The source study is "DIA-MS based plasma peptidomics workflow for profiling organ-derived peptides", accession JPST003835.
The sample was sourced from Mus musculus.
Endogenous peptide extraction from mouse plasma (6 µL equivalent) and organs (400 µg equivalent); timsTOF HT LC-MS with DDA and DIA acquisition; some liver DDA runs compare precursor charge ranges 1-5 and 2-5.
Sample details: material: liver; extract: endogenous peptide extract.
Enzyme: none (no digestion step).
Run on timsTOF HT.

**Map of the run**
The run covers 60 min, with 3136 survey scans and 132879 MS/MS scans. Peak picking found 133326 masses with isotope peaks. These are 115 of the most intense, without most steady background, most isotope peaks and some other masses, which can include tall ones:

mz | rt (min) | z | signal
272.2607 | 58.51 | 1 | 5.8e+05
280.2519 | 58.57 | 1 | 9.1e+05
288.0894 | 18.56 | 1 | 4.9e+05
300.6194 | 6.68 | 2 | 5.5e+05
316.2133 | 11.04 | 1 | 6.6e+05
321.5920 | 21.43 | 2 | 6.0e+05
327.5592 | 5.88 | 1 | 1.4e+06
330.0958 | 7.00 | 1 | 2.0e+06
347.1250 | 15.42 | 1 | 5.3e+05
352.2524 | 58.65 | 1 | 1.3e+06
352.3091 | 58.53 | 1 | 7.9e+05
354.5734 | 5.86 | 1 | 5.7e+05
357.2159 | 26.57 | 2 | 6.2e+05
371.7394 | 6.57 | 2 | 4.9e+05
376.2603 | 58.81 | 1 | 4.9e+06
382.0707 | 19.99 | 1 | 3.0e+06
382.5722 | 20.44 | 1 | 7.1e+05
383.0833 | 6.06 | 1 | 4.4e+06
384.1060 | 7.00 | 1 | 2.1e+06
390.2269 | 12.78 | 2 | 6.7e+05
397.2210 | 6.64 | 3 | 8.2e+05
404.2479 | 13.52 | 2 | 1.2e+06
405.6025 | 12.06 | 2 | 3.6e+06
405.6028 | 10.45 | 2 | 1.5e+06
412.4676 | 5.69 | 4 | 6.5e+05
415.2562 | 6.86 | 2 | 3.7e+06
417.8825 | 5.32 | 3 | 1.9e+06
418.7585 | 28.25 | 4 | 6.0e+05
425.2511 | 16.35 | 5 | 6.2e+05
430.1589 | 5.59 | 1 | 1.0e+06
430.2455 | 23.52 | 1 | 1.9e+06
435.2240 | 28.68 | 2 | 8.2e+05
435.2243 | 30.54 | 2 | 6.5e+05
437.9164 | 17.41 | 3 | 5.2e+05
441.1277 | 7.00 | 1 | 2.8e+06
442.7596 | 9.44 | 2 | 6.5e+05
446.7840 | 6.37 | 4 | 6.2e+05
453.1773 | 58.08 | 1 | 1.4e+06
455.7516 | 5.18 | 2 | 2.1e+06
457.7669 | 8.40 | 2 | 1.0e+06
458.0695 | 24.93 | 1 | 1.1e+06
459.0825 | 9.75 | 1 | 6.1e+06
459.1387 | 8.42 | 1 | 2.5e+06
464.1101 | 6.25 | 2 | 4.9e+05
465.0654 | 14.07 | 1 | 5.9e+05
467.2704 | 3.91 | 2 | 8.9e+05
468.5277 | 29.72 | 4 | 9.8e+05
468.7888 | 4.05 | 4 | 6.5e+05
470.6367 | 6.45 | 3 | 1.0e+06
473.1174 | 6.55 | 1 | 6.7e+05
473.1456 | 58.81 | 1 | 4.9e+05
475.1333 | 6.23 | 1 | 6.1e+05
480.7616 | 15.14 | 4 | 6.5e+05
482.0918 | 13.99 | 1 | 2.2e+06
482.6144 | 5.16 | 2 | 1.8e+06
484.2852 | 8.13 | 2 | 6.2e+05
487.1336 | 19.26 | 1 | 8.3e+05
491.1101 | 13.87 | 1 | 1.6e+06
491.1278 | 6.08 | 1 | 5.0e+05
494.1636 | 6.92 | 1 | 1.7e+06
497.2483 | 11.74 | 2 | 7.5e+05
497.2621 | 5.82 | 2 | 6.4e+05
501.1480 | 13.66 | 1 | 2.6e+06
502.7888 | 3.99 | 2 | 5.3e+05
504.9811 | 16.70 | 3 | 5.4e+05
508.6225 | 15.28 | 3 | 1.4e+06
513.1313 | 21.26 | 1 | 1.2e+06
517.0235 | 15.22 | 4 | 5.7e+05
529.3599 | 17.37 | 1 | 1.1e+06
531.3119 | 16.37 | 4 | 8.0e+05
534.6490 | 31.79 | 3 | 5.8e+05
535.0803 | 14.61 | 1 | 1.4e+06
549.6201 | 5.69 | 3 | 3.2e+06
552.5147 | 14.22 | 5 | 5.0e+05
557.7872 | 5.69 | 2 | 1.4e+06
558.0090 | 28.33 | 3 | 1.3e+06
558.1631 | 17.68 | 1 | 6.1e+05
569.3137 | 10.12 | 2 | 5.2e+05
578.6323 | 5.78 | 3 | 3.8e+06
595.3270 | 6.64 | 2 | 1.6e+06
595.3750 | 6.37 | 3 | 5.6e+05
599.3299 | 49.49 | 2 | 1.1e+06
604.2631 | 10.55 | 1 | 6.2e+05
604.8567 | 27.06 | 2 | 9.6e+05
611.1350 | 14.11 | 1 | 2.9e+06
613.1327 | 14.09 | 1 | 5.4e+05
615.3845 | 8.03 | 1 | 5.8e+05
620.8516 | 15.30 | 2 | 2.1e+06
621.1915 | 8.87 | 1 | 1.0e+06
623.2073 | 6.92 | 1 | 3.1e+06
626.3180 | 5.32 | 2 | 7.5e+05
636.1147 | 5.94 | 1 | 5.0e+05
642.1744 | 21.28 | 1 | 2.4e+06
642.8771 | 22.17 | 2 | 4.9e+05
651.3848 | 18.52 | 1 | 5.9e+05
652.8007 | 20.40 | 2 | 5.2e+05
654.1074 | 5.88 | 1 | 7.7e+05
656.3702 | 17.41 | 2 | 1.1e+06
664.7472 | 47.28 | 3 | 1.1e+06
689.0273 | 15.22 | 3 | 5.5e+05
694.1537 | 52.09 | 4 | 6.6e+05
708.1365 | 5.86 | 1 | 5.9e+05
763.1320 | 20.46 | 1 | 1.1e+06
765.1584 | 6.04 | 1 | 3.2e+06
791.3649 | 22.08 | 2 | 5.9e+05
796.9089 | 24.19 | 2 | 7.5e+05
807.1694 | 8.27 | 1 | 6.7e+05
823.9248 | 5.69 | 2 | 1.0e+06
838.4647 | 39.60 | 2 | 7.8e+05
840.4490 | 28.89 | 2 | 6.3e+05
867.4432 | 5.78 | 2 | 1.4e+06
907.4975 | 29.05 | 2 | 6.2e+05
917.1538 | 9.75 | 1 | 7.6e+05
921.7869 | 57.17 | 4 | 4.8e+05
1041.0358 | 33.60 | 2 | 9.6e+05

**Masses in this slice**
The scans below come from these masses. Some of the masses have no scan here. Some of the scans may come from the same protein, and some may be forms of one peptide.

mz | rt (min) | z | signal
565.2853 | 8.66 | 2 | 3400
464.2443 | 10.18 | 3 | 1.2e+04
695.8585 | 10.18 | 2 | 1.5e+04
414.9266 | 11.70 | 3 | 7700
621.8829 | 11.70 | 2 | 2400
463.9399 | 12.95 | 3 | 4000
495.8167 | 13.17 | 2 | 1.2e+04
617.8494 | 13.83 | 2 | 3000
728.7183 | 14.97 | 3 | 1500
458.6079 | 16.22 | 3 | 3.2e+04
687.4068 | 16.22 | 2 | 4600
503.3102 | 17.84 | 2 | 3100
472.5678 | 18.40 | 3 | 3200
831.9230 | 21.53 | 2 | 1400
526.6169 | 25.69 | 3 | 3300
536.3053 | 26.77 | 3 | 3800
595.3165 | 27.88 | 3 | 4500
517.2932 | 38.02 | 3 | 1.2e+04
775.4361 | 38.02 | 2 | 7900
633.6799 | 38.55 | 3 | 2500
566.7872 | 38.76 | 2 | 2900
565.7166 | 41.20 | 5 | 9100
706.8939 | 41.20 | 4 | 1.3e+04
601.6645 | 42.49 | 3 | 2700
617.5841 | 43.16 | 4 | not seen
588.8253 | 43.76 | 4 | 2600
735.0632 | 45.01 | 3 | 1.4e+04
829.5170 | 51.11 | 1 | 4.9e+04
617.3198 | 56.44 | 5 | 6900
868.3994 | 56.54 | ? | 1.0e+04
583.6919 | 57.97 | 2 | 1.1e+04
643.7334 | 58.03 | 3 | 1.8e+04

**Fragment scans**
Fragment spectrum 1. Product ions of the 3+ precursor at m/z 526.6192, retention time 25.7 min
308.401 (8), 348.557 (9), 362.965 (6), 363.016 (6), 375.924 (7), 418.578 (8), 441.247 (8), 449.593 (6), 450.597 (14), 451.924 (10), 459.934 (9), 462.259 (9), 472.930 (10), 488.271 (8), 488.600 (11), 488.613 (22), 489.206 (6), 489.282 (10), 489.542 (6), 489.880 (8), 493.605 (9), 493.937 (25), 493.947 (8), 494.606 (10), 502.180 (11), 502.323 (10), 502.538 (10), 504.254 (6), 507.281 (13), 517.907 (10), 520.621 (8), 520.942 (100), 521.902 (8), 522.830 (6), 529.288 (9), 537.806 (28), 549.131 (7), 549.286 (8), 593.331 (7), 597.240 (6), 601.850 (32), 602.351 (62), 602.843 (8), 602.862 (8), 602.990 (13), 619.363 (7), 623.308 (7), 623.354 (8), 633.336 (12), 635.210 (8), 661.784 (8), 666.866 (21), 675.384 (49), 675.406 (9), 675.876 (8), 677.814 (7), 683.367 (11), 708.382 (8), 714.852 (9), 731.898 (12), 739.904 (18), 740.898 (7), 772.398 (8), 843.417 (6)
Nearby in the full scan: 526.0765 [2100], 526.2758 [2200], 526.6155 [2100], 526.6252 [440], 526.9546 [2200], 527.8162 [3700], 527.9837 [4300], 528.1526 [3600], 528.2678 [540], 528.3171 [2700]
Peptide call: [Acetyl]-GEFKVHRVRFFN
Conf.: 90%
What each peak is:
* 450.597 = y10+++
* 488.271 = y7++
* 493.605 = y11+++
* 504.254 = b4
* 520.621 = p-H2O+++
* 520.942 = p-NH3+++
* 529.288 = y8-NH3++
* 537.806 = y8++
* 593.331 = y9-NH3++
* 601.850 = y9++
* 666.866 = y10-NH3++
* 675.384 = y10++
* 739.904 = y11++

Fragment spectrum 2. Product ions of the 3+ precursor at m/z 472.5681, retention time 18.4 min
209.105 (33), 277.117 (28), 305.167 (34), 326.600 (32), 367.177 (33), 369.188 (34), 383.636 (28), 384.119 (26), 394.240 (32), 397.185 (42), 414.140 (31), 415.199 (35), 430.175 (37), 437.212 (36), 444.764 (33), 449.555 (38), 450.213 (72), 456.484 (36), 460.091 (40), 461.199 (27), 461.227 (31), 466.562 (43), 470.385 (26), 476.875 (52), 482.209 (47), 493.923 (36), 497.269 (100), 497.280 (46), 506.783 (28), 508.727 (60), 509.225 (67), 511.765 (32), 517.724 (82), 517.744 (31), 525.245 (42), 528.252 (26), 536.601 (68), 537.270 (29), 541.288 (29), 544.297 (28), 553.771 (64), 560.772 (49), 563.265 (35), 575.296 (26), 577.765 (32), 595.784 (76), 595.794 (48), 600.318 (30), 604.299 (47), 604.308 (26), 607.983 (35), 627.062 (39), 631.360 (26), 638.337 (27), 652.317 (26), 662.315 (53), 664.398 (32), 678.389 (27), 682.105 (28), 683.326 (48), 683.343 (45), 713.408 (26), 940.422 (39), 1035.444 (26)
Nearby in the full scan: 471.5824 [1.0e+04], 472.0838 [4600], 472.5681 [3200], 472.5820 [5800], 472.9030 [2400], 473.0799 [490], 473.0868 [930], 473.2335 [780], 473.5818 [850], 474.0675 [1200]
Peptide call: AHTSAHQWDLLH
Conf.: 99%
What each peak is:
* 209.105 = b2
* 367.177 = b7++
* 369.188 = a4
* 397.185 = b4
* 415.199 = internal WDL
* 430.175 = internal QWD
* 450.213 = b5-H2O
* 466.562 = p-H2O+++
* 497.269 = y4
* 508.727 = b9-H2O++
* 509.225 = b9-H2O++ isotope
* 517.724 = b9++
* 553.771 = y9++
* 595.784 = y10-NH3++
* 604.299 = y10++
* 683.343 = y5

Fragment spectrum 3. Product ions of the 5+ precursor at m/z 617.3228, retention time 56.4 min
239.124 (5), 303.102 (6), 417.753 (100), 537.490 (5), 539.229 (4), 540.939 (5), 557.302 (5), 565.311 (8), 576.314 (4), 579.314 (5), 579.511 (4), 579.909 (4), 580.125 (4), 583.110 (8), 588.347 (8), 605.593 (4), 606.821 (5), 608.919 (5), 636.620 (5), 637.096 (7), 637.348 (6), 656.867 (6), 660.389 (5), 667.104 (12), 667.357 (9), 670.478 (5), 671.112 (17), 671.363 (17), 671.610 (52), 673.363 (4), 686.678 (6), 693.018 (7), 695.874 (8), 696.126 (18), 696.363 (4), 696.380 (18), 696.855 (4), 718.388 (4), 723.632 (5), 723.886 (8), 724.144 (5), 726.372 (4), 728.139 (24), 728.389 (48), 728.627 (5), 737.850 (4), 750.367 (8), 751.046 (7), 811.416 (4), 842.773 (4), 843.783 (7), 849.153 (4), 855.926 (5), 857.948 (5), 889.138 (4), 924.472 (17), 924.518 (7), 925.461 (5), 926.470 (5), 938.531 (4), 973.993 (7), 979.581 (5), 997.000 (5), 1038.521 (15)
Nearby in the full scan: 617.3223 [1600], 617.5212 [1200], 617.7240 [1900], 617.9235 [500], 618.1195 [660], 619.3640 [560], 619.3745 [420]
Peptide call: [Acetyl]-MEVHELFRYFRMPELIDIRQYVR
Conf.: 60%
What each peak is:
* 303.102 = b2
* 417.753 = y6++
* 539.229 = b4
* 565.311 = y4
* 588.347 = y9++
* 750.367 = b17+++

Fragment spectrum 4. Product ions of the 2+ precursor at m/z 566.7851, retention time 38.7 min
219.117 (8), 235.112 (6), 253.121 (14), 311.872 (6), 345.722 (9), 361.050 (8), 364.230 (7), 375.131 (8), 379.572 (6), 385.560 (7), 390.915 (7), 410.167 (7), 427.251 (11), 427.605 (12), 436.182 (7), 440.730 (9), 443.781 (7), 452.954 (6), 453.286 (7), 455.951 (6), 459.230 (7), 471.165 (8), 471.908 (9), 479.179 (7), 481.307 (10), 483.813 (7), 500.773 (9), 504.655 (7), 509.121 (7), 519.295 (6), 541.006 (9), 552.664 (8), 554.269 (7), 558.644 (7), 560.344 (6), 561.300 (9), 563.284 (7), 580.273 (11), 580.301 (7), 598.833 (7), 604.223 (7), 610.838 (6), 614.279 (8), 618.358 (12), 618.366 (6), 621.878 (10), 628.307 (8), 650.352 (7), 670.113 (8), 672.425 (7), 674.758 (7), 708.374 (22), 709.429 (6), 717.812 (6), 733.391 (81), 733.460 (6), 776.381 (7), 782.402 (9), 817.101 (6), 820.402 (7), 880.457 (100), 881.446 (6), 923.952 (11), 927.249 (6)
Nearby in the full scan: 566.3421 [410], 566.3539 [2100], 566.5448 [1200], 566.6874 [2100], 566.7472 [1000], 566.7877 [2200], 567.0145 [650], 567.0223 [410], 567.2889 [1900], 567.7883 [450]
Peptide call: ATKAFVDFFS
Conf.: 90%
What each peak is:
* 235.112 = y2-H2O
* 253.121 = y2
* 440.730 = b8++
* 519.295 = b5
* 614.279 = y5
* 618.358 = b6
* 733.391 = b7
* 880.457 = b8

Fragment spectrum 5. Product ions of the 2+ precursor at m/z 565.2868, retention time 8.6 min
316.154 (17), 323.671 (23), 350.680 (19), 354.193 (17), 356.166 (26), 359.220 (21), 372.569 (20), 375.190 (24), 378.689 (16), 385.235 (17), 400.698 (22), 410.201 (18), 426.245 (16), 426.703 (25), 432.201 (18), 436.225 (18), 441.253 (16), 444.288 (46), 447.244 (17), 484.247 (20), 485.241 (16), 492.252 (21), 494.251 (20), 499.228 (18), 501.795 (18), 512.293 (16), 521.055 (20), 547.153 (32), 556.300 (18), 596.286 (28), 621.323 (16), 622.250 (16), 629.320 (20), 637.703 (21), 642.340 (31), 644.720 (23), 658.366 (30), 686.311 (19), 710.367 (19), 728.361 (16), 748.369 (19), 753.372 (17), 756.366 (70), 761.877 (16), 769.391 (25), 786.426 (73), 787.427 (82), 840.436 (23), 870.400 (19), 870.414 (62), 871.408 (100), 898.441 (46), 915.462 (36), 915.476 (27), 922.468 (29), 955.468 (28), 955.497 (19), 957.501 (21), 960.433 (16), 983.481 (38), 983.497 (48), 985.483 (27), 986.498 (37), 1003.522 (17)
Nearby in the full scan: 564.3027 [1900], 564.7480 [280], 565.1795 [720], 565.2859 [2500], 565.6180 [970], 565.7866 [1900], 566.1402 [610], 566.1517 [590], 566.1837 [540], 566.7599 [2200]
Peptide call: [Acetyl]-TAEQRQNLQ
Conf.: 99%
What each peak is:
* 316.154 = a3
* 378.689 = b6++
* 426.703 = b7-H2O++
* 485.241 = y4-NH3
* 492.252 = b8++
* 512.293 = internal RQNL
* 658.366 = y5
* 756.366 = b6
* 769.391 = y6-NH3
* 786.426 = y6
* 870.400 = b7
* 898.441 = y7-NH3
* 915.462 = y7
* 955.497 = a8
* 983.497 = b8
* 986.498 = y8

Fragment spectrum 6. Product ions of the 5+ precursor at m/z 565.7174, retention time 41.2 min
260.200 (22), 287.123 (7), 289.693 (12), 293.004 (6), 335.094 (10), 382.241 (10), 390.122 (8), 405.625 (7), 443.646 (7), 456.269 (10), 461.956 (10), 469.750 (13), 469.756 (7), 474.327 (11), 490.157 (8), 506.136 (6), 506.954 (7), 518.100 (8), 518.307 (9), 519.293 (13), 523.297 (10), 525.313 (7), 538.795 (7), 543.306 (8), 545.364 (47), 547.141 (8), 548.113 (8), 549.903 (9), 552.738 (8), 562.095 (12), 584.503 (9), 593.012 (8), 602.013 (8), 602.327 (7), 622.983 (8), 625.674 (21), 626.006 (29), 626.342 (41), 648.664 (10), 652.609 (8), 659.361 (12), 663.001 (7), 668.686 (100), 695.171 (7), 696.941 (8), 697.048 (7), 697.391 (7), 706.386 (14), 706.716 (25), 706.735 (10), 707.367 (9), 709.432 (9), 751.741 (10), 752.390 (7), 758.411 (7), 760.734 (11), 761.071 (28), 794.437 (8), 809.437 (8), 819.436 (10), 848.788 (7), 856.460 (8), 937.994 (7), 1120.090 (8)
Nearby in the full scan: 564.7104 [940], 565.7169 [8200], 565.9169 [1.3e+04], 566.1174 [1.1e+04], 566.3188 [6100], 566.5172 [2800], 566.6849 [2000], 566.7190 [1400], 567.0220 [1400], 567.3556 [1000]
Peptide call: AKRPELRNYFRSQIDELYATIKI
Conf.: 90%
What each peak is:
* 260.200 = y2
* 474.327 = y4
* 506.954 = b12+++
* 545.364 = y5
* 625.674 = b15+++
* 626.006 = b15+++ isotope
* 626.342 = b15+++ 2nd isotope
* 668.686 = b16+++
* 697.391 = y12++
* 706.386 = b17+++
* 706.716 = b17+++ isotope
* 760.734 = b18+++
* 761.071 = b18+++ isotope
* 937.994 = b15++

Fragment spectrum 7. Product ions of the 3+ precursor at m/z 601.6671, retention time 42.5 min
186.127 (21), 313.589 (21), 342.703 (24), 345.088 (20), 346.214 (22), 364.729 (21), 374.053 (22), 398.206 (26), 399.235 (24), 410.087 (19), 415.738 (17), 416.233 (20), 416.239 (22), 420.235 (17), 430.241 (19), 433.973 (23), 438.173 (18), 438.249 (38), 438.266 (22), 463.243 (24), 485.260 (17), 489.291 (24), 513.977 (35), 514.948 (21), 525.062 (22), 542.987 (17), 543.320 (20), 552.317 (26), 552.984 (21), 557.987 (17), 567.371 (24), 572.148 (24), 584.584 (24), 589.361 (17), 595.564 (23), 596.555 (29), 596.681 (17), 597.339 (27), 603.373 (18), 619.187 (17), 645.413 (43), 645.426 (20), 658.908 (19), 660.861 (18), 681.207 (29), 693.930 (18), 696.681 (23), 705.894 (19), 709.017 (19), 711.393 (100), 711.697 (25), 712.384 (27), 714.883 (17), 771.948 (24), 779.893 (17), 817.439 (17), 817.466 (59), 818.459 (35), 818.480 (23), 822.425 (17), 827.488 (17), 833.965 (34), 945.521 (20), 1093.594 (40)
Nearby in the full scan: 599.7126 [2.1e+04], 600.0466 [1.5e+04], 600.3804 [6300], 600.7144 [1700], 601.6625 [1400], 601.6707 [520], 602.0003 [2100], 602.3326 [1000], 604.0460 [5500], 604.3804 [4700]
Peptide call: HGAKIGFFQGDIRLLM
Conf.: 90%
What each peak is:
* 485.260 = b9-NH3++
* 489.291 = b5-H2O
* 645.413 = y5
* 711.393 = b7
* 817.466 = y7
* 818.459 = b15-H2O++
* 945.521 = y8

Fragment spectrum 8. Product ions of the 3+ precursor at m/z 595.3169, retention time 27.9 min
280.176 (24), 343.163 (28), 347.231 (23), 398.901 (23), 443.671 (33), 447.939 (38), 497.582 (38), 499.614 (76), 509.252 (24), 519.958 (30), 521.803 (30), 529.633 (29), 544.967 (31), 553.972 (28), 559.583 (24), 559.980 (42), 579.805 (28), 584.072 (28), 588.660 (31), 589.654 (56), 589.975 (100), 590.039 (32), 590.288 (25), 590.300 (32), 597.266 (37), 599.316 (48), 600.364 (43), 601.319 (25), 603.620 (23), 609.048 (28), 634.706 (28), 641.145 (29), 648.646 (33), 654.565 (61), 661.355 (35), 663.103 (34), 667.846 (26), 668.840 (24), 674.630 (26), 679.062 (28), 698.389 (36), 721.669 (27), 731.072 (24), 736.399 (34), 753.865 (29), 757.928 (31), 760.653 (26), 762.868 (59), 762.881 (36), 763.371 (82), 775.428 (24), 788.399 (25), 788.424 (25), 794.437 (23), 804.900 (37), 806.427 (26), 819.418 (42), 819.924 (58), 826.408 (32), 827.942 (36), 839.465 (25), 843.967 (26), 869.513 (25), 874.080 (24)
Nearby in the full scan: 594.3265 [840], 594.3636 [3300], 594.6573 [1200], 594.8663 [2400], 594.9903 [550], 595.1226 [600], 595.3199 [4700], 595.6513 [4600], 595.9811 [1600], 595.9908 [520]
Peptide call: RMFDRIFGQANTSLK
Conf.: 90%
What each peak is:
* 347.231 = y3
* 668.840 = b11++
* 753.865 = b13-H2O++
* 762.868 = b13++
* 763.371 = b13++ isotope
* 819.418 = b6

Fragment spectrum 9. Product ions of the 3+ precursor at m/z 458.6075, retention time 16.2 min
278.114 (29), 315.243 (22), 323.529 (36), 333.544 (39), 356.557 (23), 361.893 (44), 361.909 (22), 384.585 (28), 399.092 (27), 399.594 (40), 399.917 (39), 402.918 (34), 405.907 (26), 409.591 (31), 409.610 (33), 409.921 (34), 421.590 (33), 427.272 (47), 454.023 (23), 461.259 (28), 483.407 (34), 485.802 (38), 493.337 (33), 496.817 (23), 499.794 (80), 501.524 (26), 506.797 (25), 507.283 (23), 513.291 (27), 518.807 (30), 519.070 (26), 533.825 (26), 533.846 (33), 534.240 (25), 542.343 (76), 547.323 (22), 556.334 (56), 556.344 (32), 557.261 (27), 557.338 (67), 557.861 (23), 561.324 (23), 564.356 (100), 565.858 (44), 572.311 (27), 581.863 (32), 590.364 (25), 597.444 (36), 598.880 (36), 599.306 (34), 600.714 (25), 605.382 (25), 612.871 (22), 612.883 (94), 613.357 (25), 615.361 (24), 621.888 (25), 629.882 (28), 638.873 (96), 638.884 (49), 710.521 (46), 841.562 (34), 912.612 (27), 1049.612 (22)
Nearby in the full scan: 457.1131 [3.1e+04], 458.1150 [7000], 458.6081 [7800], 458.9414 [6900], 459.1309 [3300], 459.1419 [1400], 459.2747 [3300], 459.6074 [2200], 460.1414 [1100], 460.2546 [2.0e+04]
Peptide call: PNTAMKKKVLLM
Conf.: 90%
What each peak is:
* 499.794 = b9++
* 547.323 = b10-H2O++
* 556.334 = b10++
* 581.863 = y10++
* 612.883 = b11++
* 629.882 = y11-H2O++
* 638.873 = y11++

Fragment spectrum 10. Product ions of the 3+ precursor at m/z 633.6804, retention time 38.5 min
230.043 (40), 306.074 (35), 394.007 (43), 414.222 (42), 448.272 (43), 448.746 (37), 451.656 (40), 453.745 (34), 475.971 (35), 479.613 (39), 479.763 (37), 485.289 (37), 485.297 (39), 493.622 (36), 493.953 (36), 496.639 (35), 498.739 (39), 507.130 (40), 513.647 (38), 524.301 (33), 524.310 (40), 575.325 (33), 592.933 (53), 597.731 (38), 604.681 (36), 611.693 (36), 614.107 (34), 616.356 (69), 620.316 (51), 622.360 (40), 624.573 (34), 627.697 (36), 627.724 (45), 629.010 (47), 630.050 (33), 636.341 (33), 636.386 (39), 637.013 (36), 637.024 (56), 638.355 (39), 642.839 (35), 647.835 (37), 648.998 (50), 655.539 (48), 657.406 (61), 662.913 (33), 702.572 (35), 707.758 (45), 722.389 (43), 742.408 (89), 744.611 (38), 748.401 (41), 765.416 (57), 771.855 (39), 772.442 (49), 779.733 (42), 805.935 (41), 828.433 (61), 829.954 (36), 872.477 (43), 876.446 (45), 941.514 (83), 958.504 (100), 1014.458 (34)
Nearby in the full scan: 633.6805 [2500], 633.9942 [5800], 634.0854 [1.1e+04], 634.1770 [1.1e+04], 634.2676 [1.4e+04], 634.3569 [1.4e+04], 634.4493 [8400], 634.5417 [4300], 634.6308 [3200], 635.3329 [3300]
Peptide call: SGIVRNNSLWDKLIFH
Conf.: 90%
What each peak is:
* 479.763 = y7++
* 657.406 = y5
* 742.408 = b13++
* 772.442 = y6
* 828.433 = b8
* 872.477 = b15++
* 941.514 = b9
* 958.504 = y7

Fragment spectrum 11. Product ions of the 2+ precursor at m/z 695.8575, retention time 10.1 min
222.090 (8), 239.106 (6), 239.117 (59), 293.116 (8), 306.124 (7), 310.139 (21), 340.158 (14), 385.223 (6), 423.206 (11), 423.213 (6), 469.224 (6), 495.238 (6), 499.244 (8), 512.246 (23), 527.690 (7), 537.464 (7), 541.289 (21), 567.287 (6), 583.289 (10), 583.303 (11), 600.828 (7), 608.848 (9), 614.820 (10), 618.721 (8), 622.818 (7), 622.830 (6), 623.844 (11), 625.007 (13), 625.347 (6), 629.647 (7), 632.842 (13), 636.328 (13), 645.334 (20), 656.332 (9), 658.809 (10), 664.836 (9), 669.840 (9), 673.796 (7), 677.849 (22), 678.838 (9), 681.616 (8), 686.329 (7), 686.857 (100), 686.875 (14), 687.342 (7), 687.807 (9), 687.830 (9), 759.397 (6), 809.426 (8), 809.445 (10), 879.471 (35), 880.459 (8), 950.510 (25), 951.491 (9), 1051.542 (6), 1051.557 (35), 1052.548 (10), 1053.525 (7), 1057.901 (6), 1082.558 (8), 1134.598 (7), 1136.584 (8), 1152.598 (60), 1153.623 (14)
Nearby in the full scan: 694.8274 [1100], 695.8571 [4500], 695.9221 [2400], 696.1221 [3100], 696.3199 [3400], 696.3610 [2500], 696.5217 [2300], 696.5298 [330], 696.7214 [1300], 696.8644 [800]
Peptide call: THTTAASARALYQ
Conf.: 99%
What each peak is:
* 239.117 = b2
* 293.116 = y2-NH3
* 310.139 = y2
* 340.158 = b3
* 423.206 = b4-H2O
* 512.246 = b5
* 541.289 = b11++
* 583.289 = b6
* 622.818 = b12++
* 636.328 = y12-H2O++
* 645.334 = y12++
* 686.857 = p-H2O++
* 687.342 = p-NH3++
* 879.471 = y8
* 950.510 = y9
* 1051.557 = y10
* 1134.598 = y11-H2O
* 1152.598 = y11

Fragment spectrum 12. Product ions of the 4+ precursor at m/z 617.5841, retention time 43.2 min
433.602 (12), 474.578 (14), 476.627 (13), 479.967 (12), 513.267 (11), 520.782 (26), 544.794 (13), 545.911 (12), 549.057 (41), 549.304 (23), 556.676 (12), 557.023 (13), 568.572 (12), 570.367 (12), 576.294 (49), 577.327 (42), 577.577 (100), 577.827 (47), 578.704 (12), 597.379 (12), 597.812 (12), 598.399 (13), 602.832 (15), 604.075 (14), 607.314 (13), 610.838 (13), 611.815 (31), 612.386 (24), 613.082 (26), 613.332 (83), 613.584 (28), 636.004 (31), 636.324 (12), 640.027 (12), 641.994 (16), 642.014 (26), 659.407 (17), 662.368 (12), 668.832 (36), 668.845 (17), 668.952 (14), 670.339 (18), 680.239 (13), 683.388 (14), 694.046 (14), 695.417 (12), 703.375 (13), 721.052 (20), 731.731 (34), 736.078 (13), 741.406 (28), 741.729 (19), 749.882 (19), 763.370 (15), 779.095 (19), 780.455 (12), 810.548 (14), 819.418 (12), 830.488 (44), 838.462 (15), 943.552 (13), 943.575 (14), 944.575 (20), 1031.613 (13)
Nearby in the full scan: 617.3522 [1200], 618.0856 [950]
Peptide call: RMFDRIFGQANTSLKRWLLD
Conf.: 90%
What each peak is:
* 576.294 = b9++
* 611.815 = b10++
* 613.082 = p-H2O++++
* 613.332 = p-NH3++++
* 613.584 = p-NH3++++ isotope
* 640.027 = y16+++
* 668.832 = b11++
* 703.375 = b17+++
* 819.418 = b6
* 830.488 = y6
* 943.575 = y7

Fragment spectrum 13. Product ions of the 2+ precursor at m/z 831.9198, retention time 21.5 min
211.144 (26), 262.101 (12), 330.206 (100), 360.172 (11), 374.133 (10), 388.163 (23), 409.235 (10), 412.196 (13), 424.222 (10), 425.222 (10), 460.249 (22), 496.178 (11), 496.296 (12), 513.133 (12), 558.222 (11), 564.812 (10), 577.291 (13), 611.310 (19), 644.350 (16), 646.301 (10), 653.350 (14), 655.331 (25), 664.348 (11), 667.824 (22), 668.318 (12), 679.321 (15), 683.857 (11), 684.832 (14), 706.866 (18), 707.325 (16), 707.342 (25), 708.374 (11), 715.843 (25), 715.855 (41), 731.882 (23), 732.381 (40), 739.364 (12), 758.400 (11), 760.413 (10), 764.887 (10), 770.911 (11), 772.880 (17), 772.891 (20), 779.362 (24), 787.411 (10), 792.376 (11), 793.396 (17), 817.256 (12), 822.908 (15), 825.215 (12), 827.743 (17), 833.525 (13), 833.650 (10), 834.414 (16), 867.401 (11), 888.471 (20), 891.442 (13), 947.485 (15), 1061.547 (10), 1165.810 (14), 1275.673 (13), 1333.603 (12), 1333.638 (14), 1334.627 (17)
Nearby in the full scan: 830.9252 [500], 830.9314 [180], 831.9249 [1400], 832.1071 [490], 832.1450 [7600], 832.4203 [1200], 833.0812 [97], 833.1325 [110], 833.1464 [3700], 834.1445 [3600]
Peptide call: MQQPAVHVQGQEPLT
Conf.: 90%
What each peak is:
* 330.206 = y3
* 360.172 = a3
* 388.163 = b3
* 655.331 = b6
* 707.325 = b13-NH3++
* 715.843 = b13++
* 792.376 = b7
* 822.908 = p-H2O++
* 891.442 = b8
* 1275.673 = y12
* 1333.638 = b12

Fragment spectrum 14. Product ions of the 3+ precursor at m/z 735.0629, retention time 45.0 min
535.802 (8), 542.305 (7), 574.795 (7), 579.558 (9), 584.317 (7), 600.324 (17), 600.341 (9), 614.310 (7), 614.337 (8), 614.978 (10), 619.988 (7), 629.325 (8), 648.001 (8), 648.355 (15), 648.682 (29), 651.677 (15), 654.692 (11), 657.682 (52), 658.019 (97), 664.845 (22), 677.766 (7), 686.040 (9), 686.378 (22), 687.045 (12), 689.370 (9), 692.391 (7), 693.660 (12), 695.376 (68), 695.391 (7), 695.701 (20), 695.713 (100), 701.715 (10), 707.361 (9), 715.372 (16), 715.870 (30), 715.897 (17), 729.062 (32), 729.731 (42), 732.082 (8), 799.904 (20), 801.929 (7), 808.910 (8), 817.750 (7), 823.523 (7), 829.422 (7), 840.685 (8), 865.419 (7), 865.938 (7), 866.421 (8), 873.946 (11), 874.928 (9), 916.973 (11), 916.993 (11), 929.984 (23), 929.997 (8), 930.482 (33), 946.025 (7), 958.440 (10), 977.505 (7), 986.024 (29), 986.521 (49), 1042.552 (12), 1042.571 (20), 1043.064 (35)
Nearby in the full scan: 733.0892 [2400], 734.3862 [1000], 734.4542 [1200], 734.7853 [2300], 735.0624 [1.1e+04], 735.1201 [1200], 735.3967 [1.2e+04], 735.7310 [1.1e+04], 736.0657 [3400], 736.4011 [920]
Peptide call: [Acetyl]-SLKPRVVDFDETWNKLLT
Conf.: 90%
What each peak is:
* 600.324 = b10++
* 664.845 = b11++
* 715.372 = b12++
* 729.062 = p-H2O+++
* 799.904 = b13-NH3++
* 865.419 = b14++
* 916.973 = y15++
* 977.505 = b16-NH3++
* 986.024 = b16++
* 986.521 = y8-H2O
* 1042.571 = b17++
* 1043.064 = b17++ isotope

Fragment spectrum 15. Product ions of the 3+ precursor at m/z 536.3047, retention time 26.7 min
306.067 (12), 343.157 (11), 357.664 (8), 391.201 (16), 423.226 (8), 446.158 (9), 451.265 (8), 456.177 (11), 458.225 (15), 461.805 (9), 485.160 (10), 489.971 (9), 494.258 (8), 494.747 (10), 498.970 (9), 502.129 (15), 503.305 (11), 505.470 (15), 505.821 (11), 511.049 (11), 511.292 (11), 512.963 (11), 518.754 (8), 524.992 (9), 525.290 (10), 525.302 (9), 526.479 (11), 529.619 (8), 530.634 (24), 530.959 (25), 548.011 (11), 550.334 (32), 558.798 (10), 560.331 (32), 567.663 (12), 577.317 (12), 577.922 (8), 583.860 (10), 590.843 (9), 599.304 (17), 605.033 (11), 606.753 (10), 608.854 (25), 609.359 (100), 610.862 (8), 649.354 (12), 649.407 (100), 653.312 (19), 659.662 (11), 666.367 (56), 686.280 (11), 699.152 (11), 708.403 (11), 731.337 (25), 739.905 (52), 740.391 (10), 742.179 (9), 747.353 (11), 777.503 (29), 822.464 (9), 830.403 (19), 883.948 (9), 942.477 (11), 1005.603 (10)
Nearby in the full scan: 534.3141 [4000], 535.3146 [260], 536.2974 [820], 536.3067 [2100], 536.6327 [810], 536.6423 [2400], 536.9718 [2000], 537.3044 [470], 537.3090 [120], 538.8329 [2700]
Peptide call: KFDPNEVKVVYLR
Conf.: 99%
What each peak is:
* 357.664 = b6-NH3++
* 391.201 = b3
* 451.265 = y3
* 503.305 = y8++
* 530.634 = p-NH3+++
* 550.334 = y4
* 560.331 = y9++
* 608.854 = y10++
* 649.407 = y5
* 666.367 = y11++
* 731.337 = b6
* 739.905 = y12++
* 777.503 = y6
* 830.403 = b7
* 1005.603 = y8

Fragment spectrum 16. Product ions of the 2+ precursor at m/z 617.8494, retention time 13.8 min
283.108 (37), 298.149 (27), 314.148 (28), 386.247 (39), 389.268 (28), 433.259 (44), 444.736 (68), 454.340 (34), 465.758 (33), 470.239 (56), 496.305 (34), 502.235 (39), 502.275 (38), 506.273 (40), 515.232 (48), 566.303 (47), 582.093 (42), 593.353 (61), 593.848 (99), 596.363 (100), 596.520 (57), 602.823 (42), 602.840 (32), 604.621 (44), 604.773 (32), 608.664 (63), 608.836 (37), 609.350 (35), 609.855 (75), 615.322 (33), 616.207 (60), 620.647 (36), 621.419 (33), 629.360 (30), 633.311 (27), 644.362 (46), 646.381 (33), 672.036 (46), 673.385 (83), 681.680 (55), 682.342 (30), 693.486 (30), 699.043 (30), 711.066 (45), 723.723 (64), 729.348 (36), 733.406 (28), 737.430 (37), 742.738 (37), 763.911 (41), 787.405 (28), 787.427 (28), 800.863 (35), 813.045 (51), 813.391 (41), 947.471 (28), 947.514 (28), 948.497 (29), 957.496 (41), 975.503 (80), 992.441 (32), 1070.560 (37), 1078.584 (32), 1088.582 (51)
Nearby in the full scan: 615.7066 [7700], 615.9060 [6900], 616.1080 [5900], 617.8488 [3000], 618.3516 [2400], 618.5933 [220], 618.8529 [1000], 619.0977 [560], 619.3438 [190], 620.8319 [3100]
Peptide call: RIFGQANTSLK
Conf.: 99%
What each peak is:
* 389.268 = a3
* 444.736 = b8++
* 608.836 = p-H2O++
* 673.385 = b6
* 787.427 = b7
* 957.496 = b9-H2O
* 975.503 = b9
* 1070.560 = b10-H2O
* 1078.584 = y10
* 1088.582 = b10

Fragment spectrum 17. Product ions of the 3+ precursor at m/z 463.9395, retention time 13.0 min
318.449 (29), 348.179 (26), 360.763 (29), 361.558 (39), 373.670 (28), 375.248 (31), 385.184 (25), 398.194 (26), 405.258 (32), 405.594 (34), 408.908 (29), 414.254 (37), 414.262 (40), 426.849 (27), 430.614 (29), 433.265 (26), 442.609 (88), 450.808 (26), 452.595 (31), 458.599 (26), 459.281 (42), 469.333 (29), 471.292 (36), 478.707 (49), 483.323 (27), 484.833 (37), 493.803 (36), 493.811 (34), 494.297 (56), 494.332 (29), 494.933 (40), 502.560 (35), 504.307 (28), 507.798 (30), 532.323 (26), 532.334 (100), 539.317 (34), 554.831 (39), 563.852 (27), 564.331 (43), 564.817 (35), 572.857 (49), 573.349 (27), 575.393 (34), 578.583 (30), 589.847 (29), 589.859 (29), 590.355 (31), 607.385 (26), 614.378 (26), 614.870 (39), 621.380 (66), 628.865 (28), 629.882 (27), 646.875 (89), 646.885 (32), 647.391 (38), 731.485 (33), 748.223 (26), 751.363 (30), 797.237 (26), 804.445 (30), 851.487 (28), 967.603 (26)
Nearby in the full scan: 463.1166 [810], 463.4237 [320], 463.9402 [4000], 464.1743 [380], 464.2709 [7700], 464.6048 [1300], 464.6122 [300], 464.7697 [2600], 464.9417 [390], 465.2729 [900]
Compared with scan 9, this peptide measures about 16.00 Da heavier. Moved by the same mass, divided by the ion's charge: that scan's b9++ to 507.798, b10++ to 564.331, y10++ to 589.859, y11++ to 646.875.
Peptide call: PNTAM[Oxidation]KKKVLLM
Conf.: 90%
What each peak is:
* 507.798 = b9++
* 564.331 = b10++
* 589.859 = y10++
* 646.875 = y11++
* 731.485 = y6

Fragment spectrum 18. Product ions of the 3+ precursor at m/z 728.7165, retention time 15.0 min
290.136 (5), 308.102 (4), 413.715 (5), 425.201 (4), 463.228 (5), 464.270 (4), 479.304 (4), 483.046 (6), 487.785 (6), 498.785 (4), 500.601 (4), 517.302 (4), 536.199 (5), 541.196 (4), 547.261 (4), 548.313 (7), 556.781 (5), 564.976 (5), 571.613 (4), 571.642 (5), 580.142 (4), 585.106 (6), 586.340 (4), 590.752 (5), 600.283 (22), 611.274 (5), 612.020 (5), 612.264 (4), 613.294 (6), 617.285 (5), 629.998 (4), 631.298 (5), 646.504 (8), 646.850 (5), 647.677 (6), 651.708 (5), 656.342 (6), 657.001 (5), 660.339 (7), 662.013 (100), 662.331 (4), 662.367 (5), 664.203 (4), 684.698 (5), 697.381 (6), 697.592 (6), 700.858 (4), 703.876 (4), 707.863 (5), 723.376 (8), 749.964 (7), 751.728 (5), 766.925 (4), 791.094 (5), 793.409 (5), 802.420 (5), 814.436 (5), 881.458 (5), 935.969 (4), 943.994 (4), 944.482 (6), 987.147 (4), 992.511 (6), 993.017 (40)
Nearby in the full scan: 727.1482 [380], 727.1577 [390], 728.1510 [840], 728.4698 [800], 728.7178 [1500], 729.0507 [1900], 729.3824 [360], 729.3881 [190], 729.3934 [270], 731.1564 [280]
Peptide call: TVPQYKYAAGVRNPQQHLN
Conf.: 60%
What each peak is:
* 662.013 = y17+++
* 943.994 = y16++
* 992.511 = y17++

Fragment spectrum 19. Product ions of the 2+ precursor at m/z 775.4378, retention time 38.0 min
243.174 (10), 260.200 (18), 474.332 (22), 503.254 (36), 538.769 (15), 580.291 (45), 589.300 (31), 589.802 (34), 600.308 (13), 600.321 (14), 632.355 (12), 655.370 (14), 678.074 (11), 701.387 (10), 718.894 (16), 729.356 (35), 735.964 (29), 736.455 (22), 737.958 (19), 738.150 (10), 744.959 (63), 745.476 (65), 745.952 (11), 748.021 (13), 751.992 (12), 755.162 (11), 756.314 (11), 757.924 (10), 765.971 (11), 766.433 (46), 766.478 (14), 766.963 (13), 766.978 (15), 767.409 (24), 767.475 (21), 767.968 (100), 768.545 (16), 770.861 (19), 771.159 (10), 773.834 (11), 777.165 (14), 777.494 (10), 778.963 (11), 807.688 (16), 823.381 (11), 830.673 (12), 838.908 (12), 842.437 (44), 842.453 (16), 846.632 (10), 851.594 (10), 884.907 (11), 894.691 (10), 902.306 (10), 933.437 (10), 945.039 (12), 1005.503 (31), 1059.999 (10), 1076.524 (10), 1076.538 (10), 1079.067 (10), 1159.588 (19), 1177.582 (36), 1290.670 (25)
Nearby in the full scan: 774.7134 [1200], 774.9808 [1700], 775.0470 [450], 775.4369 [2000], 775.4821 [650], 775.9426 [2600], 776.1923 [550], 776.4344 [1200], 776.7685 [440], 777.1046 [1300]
Peptide call: RSQIDELYATIKI
Conf.: 99%
What each peak is:
* 243.174 = y2-NH3
* 260.200 = y2
* 474.332 = y4
* 503.254 = b8++
* 538.769 = b9++
* 580.291 = b10-H2O++
* 589.300 = b10++
* 589.802 = b10++ isotope
* 600.308 = b5
* 729.356 = b6
* 766.433 = p-H2O++
* 842.437 = b7
* 1005.503 = b8
* 1076.538 = b9
* 1159.588 = b10-H2O
* 1177.582 = b10
* 1290.670 = b11

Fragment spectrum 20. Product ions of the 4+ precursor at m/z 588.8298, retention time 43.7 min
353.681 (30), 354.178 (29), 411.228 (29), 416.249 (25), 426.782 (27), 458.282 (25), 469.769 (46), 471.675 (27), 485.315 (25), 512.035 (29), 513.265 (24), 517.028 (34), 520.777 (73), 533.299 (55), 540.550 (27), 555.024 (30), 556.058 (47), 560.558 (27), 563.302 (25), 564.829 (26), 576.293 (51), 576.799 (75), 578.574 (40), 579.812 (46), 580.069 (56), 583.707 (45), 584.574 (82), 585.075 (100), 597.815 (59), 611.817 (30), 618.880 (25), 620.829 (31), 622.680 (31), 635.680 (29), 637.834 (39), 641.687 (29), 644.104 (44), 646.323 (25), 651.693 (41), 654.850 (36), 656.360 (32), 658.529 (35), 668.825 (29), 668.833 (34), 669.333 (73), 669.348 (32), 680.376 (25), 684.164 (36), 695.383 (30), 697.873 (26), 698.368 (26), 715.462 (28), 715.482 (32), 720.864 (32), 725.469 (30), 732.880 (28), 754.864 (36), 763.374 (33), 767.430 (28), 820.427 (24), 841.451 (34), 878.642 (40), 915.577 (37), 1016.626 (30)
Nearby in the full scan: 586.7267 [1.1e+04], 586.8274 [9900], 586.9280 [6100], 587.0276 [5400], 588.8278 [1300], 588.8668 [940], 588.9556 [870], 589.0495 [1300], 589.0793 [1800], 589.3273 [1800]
Against scan 12, the neutral mass is about 115.02 Da lighter. Shared peaks include that scan's b9++, b10++ and b11++. Moved by the same mass: that scan's y6 to 715.462 (y5 here).
Peptide call: RMFDRIFGQANTSLKRWLL
Conf.: 90%
What each peak is:
* 576.293 = b9++
* 611.817 = b10++
* 668.833 = b11++
* 715.462 = y5
* 767.430 = y13++
* 915.577 = y7
* 1016.626 = y8

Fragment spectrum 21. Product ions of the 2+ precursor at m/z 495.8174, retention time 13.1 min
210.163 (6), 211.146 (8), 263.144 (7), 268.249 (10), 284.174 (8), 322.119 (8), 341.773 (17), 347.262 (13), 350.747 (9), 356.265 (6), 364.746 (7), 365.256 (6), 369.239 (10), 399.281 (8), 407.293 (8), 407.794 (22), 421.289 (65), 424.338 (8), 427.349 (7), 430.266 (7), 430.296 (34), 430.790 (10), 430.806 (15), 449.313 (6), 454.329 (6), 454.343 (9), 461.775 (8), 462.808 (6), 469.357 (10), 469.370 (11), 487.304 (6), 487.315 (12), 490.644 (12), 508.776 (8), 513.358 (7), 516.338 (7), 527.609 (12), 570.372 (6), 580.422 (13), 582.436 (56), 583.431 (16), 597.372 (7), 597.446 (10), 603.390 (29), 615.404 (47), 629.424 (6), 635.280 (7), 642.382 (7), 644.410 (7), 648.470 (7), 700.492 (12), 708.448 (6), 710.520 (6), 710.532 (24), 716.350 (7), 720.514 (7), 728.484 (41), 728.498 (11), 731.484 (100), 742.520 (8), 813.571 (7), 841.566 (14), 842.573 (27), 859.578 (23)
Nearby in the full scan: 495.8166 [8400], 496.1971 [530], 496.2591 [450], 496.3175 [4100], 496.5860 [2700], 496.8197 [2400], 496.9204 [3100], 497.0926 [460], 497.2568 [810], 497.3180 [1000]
Peptide call: MKKKVLLM
Conf.: 99%
What each peak is:
* 263.144 = y2
* 356.265 = internal KKV
* 364.746 = b6++
* 421.289 = b7++
* 430.296 = y7++
* 487.304 = p-NH3++
* 516.338 = b4
* 603.390 = y5
* 615.404 = b5
* 700.492 = a6
* 728.484 = b6
* 731.484 = y6
* 813.571 = a7
* 841.566 = b7
* 859.578 = y7

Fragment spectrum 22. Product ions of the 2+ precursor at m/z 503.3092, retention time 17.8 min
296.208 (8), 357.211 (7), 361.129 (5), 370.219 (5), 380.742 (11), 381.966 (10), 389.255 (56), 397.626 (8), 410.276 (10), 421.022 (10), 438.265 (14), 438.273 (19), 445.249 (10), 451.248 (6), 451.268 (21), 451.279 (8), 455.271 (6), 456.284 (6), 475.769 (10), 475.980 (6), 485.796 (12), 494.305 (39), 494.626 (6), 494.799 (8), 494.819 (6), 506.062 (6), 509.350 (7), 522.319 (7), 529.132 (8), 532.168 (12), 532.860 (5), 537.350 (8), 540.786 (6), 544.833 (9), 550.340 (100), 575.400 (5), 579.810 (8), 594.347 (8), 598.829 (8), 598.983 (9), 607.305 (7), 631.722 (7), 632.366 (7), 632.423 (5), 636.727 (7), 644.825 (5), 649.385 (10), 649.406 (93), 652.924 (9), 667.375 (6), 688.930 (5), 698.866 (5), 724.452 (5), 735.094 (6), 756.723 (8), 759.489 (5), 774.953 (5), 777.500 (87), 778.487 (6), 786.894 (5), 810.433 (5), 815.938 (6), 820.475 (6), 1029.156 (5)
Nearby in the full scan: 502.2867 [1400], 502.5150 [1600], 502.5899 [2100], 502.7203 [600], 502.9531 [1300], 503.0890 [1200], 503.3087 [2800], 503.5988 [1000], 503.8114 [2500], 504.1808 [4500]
Relative to scan 15, the neutral mass is about 601.29 Da lighter. Shared peaks include scan 15's y3, y4, y5 and y6.
Peptide call: EVKVVYLR
Conf.: 98%
What each peak is:
* 357.211 = b3
* 380.742 = y6-NH3++
* 389.255 = y6++
* 438.273 = b4-H2O
* 451.268 = y3
* 456.284 = b4
* 494.305 = p-H2O++
* 494.799 = p-NH3++
* 550.340 = y4
* 649.406 = y5
* 777.500 = y6

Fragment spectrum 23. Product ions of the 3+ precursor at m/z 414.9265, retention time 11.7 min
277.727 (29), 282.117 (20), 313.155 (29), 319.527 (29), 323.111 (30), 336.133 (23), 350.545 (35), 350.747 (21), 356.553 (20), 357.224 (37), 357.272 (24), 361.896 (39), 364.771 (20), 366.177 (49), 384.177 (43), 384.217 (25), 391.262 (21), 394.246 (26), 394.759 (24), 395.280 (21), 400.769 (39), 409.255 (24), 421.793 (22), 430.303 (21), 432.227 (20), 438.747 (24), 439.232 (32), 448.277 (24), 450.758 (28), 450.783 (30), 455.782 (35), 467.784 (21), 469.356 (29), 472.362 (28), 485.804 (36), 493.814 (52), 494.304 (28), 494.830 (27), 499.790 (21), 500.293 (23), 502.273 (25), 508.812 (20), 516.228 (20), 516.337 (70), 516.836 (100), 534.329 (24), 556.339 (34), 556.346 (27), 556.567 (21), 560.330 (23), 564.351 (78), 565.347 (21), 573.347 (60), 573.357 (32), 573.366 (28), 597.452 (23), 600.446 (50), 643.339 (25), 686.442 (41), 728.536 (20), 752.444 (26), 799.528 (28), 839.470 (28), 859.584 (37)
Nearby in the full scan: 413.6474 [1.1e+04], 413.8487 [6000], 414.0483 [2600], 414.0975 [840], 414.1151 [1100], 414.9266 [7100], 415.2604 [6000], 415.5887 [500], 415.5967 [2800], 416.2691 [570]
Against scan 9, the neutral mass is about 131.04 Da lighter. Recurring here: that scan's b9++ and b10++. Shifted by that mass, divided by the ion's charge: that scan's y10++ to 516.337 (y9++ here), y11++ to 573.357 (y10++ here).
Peptide call: PNTAMKKKVLL
Conf.: 99%
What each peak is:
* 313.155 = b3
* 364.771 = y6++
* 366.177 = b4-H2O
* 409.255 = p-NH3+++
* 432.227 = internal TAMK
* 499.790 = b9++
* 500.293 = b9++ isotope
* 516.337 = y9++
* 556.339 = b10++
* 564.351 = y10-H2O++
* 573.357 = y10++
* 600.446 = y5
* 728.536 = y6
* 859.584 = y7

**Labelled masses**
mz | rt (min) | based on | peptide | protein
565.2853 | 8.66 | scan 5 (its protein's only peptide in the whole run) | [Acetyl]-TAEQRQNLQ | Rigi (rests on one peptide)
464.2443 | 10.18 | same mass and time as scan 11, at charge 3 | THTTAASARALYQ | Farsa
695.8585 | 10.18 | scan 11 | THTTAASARALYQ | Farsa
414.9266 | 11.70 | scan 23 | PNTAMKKKVLL | Rraga
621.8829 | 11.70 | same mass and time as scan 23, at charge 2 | PNTAMKKKVLL | Rraga
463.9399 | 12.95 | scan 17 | PNTAM[Oxidation]KKKVLLM | Rraga
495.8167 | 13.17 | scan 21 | MKKKVLLM | Rraga (or a close relative)
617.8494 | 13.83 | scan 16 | RIFGQANTSLK | Acsl1
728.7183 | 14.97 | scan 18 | TVPQYKYAAGVRNPQQHLN (uncertain) | Pabpc1, if the peptide is right
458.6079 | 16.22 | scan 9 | PNTAMKKKVLLM | Rraga
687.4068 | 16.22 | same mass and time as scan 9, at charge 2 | PNTAMKKKVLLM | Rraga
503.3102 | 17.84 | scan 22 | EVKVVYLR | Rpl12
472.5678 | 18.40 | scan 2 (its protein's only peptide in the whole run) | AHTSAHQWDLLH | Fars2 (rests on one peptide)
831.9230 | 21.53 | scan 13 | MQQPAVHVQGQEPLT | Pabpc1
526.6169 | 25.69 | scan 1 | [Acetyl]-GEFKVHRVRFFN | Utp4
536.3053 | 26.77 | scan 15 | KFDPNEVKVVYLR | Rpl12
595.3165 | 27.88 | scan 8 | RMFDRIFGQANTSLK | Acsl1
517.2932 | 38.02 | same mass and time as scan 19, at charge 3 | RSQIDELYATIKI | Acsl1
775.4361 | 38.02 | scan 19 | RSQIDELYATIKI | Acsl1
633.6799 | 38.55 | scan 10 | SGIVRNNSLWDKLIFH | Acsl1
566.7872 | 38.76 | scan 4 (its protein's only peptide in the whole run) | ATKAFVDFFS | Hsd17b12 (rests on one peptide)
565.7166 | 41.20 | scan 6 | AKRPELRNYFRSQIDELYATIKI | Acsl1
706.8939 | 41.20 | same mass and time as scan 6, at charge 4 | AKRPELRNYFRSQIDELYATIKI | Acsl1
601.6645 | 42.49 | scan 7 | HGAKIGFFQGDIRLLM | Acsl1
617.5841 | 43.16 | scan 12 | RMFDRIFGQANTSLKRWLLD | Acsl1
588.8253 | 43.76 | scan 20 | RMFDRIFGQANTSLKRWLL | Acsl1
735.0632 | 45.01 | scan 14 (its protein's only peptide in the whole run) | [Acetyl]-SLKPRVVDFDETWNKLLT | Cul2 (rests on one peptide)
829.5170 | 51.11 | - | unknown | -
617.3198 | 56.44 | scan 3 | [Acetyl]-MEVHELFRYFRMPELIDIRQYVR (uncertain) | Acsl1, if the peptide is right
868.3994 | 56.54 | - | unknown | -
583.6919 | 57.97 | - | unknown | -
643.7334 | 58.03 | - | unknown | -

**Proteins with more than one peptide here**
- Scans 6, 7, 8, 10, 12, 16, 19 and 20: 8 peptides of Long-chain-fatty-acid--CoA ligase 1 (Acsl1, P41216). These scans cover residues 338-353, 373-392, 404-419 and 677-699 of its 699 residues. Scan 3 may belong here too.
- Scans 9, 17, 21 and 23: 3 peptides of Ras-related GTP-binding protein A (Rraga, Q80X95). These scans cover residues 2-13 of its 313 residues. 1 of the peptides could also come from a close relative.
- Scans 15 and 22: 2 peptides of Large ribosomal subunit protein uL11 (Rpl12, P35979). These scans cover residues 4-16 of its 165 residues.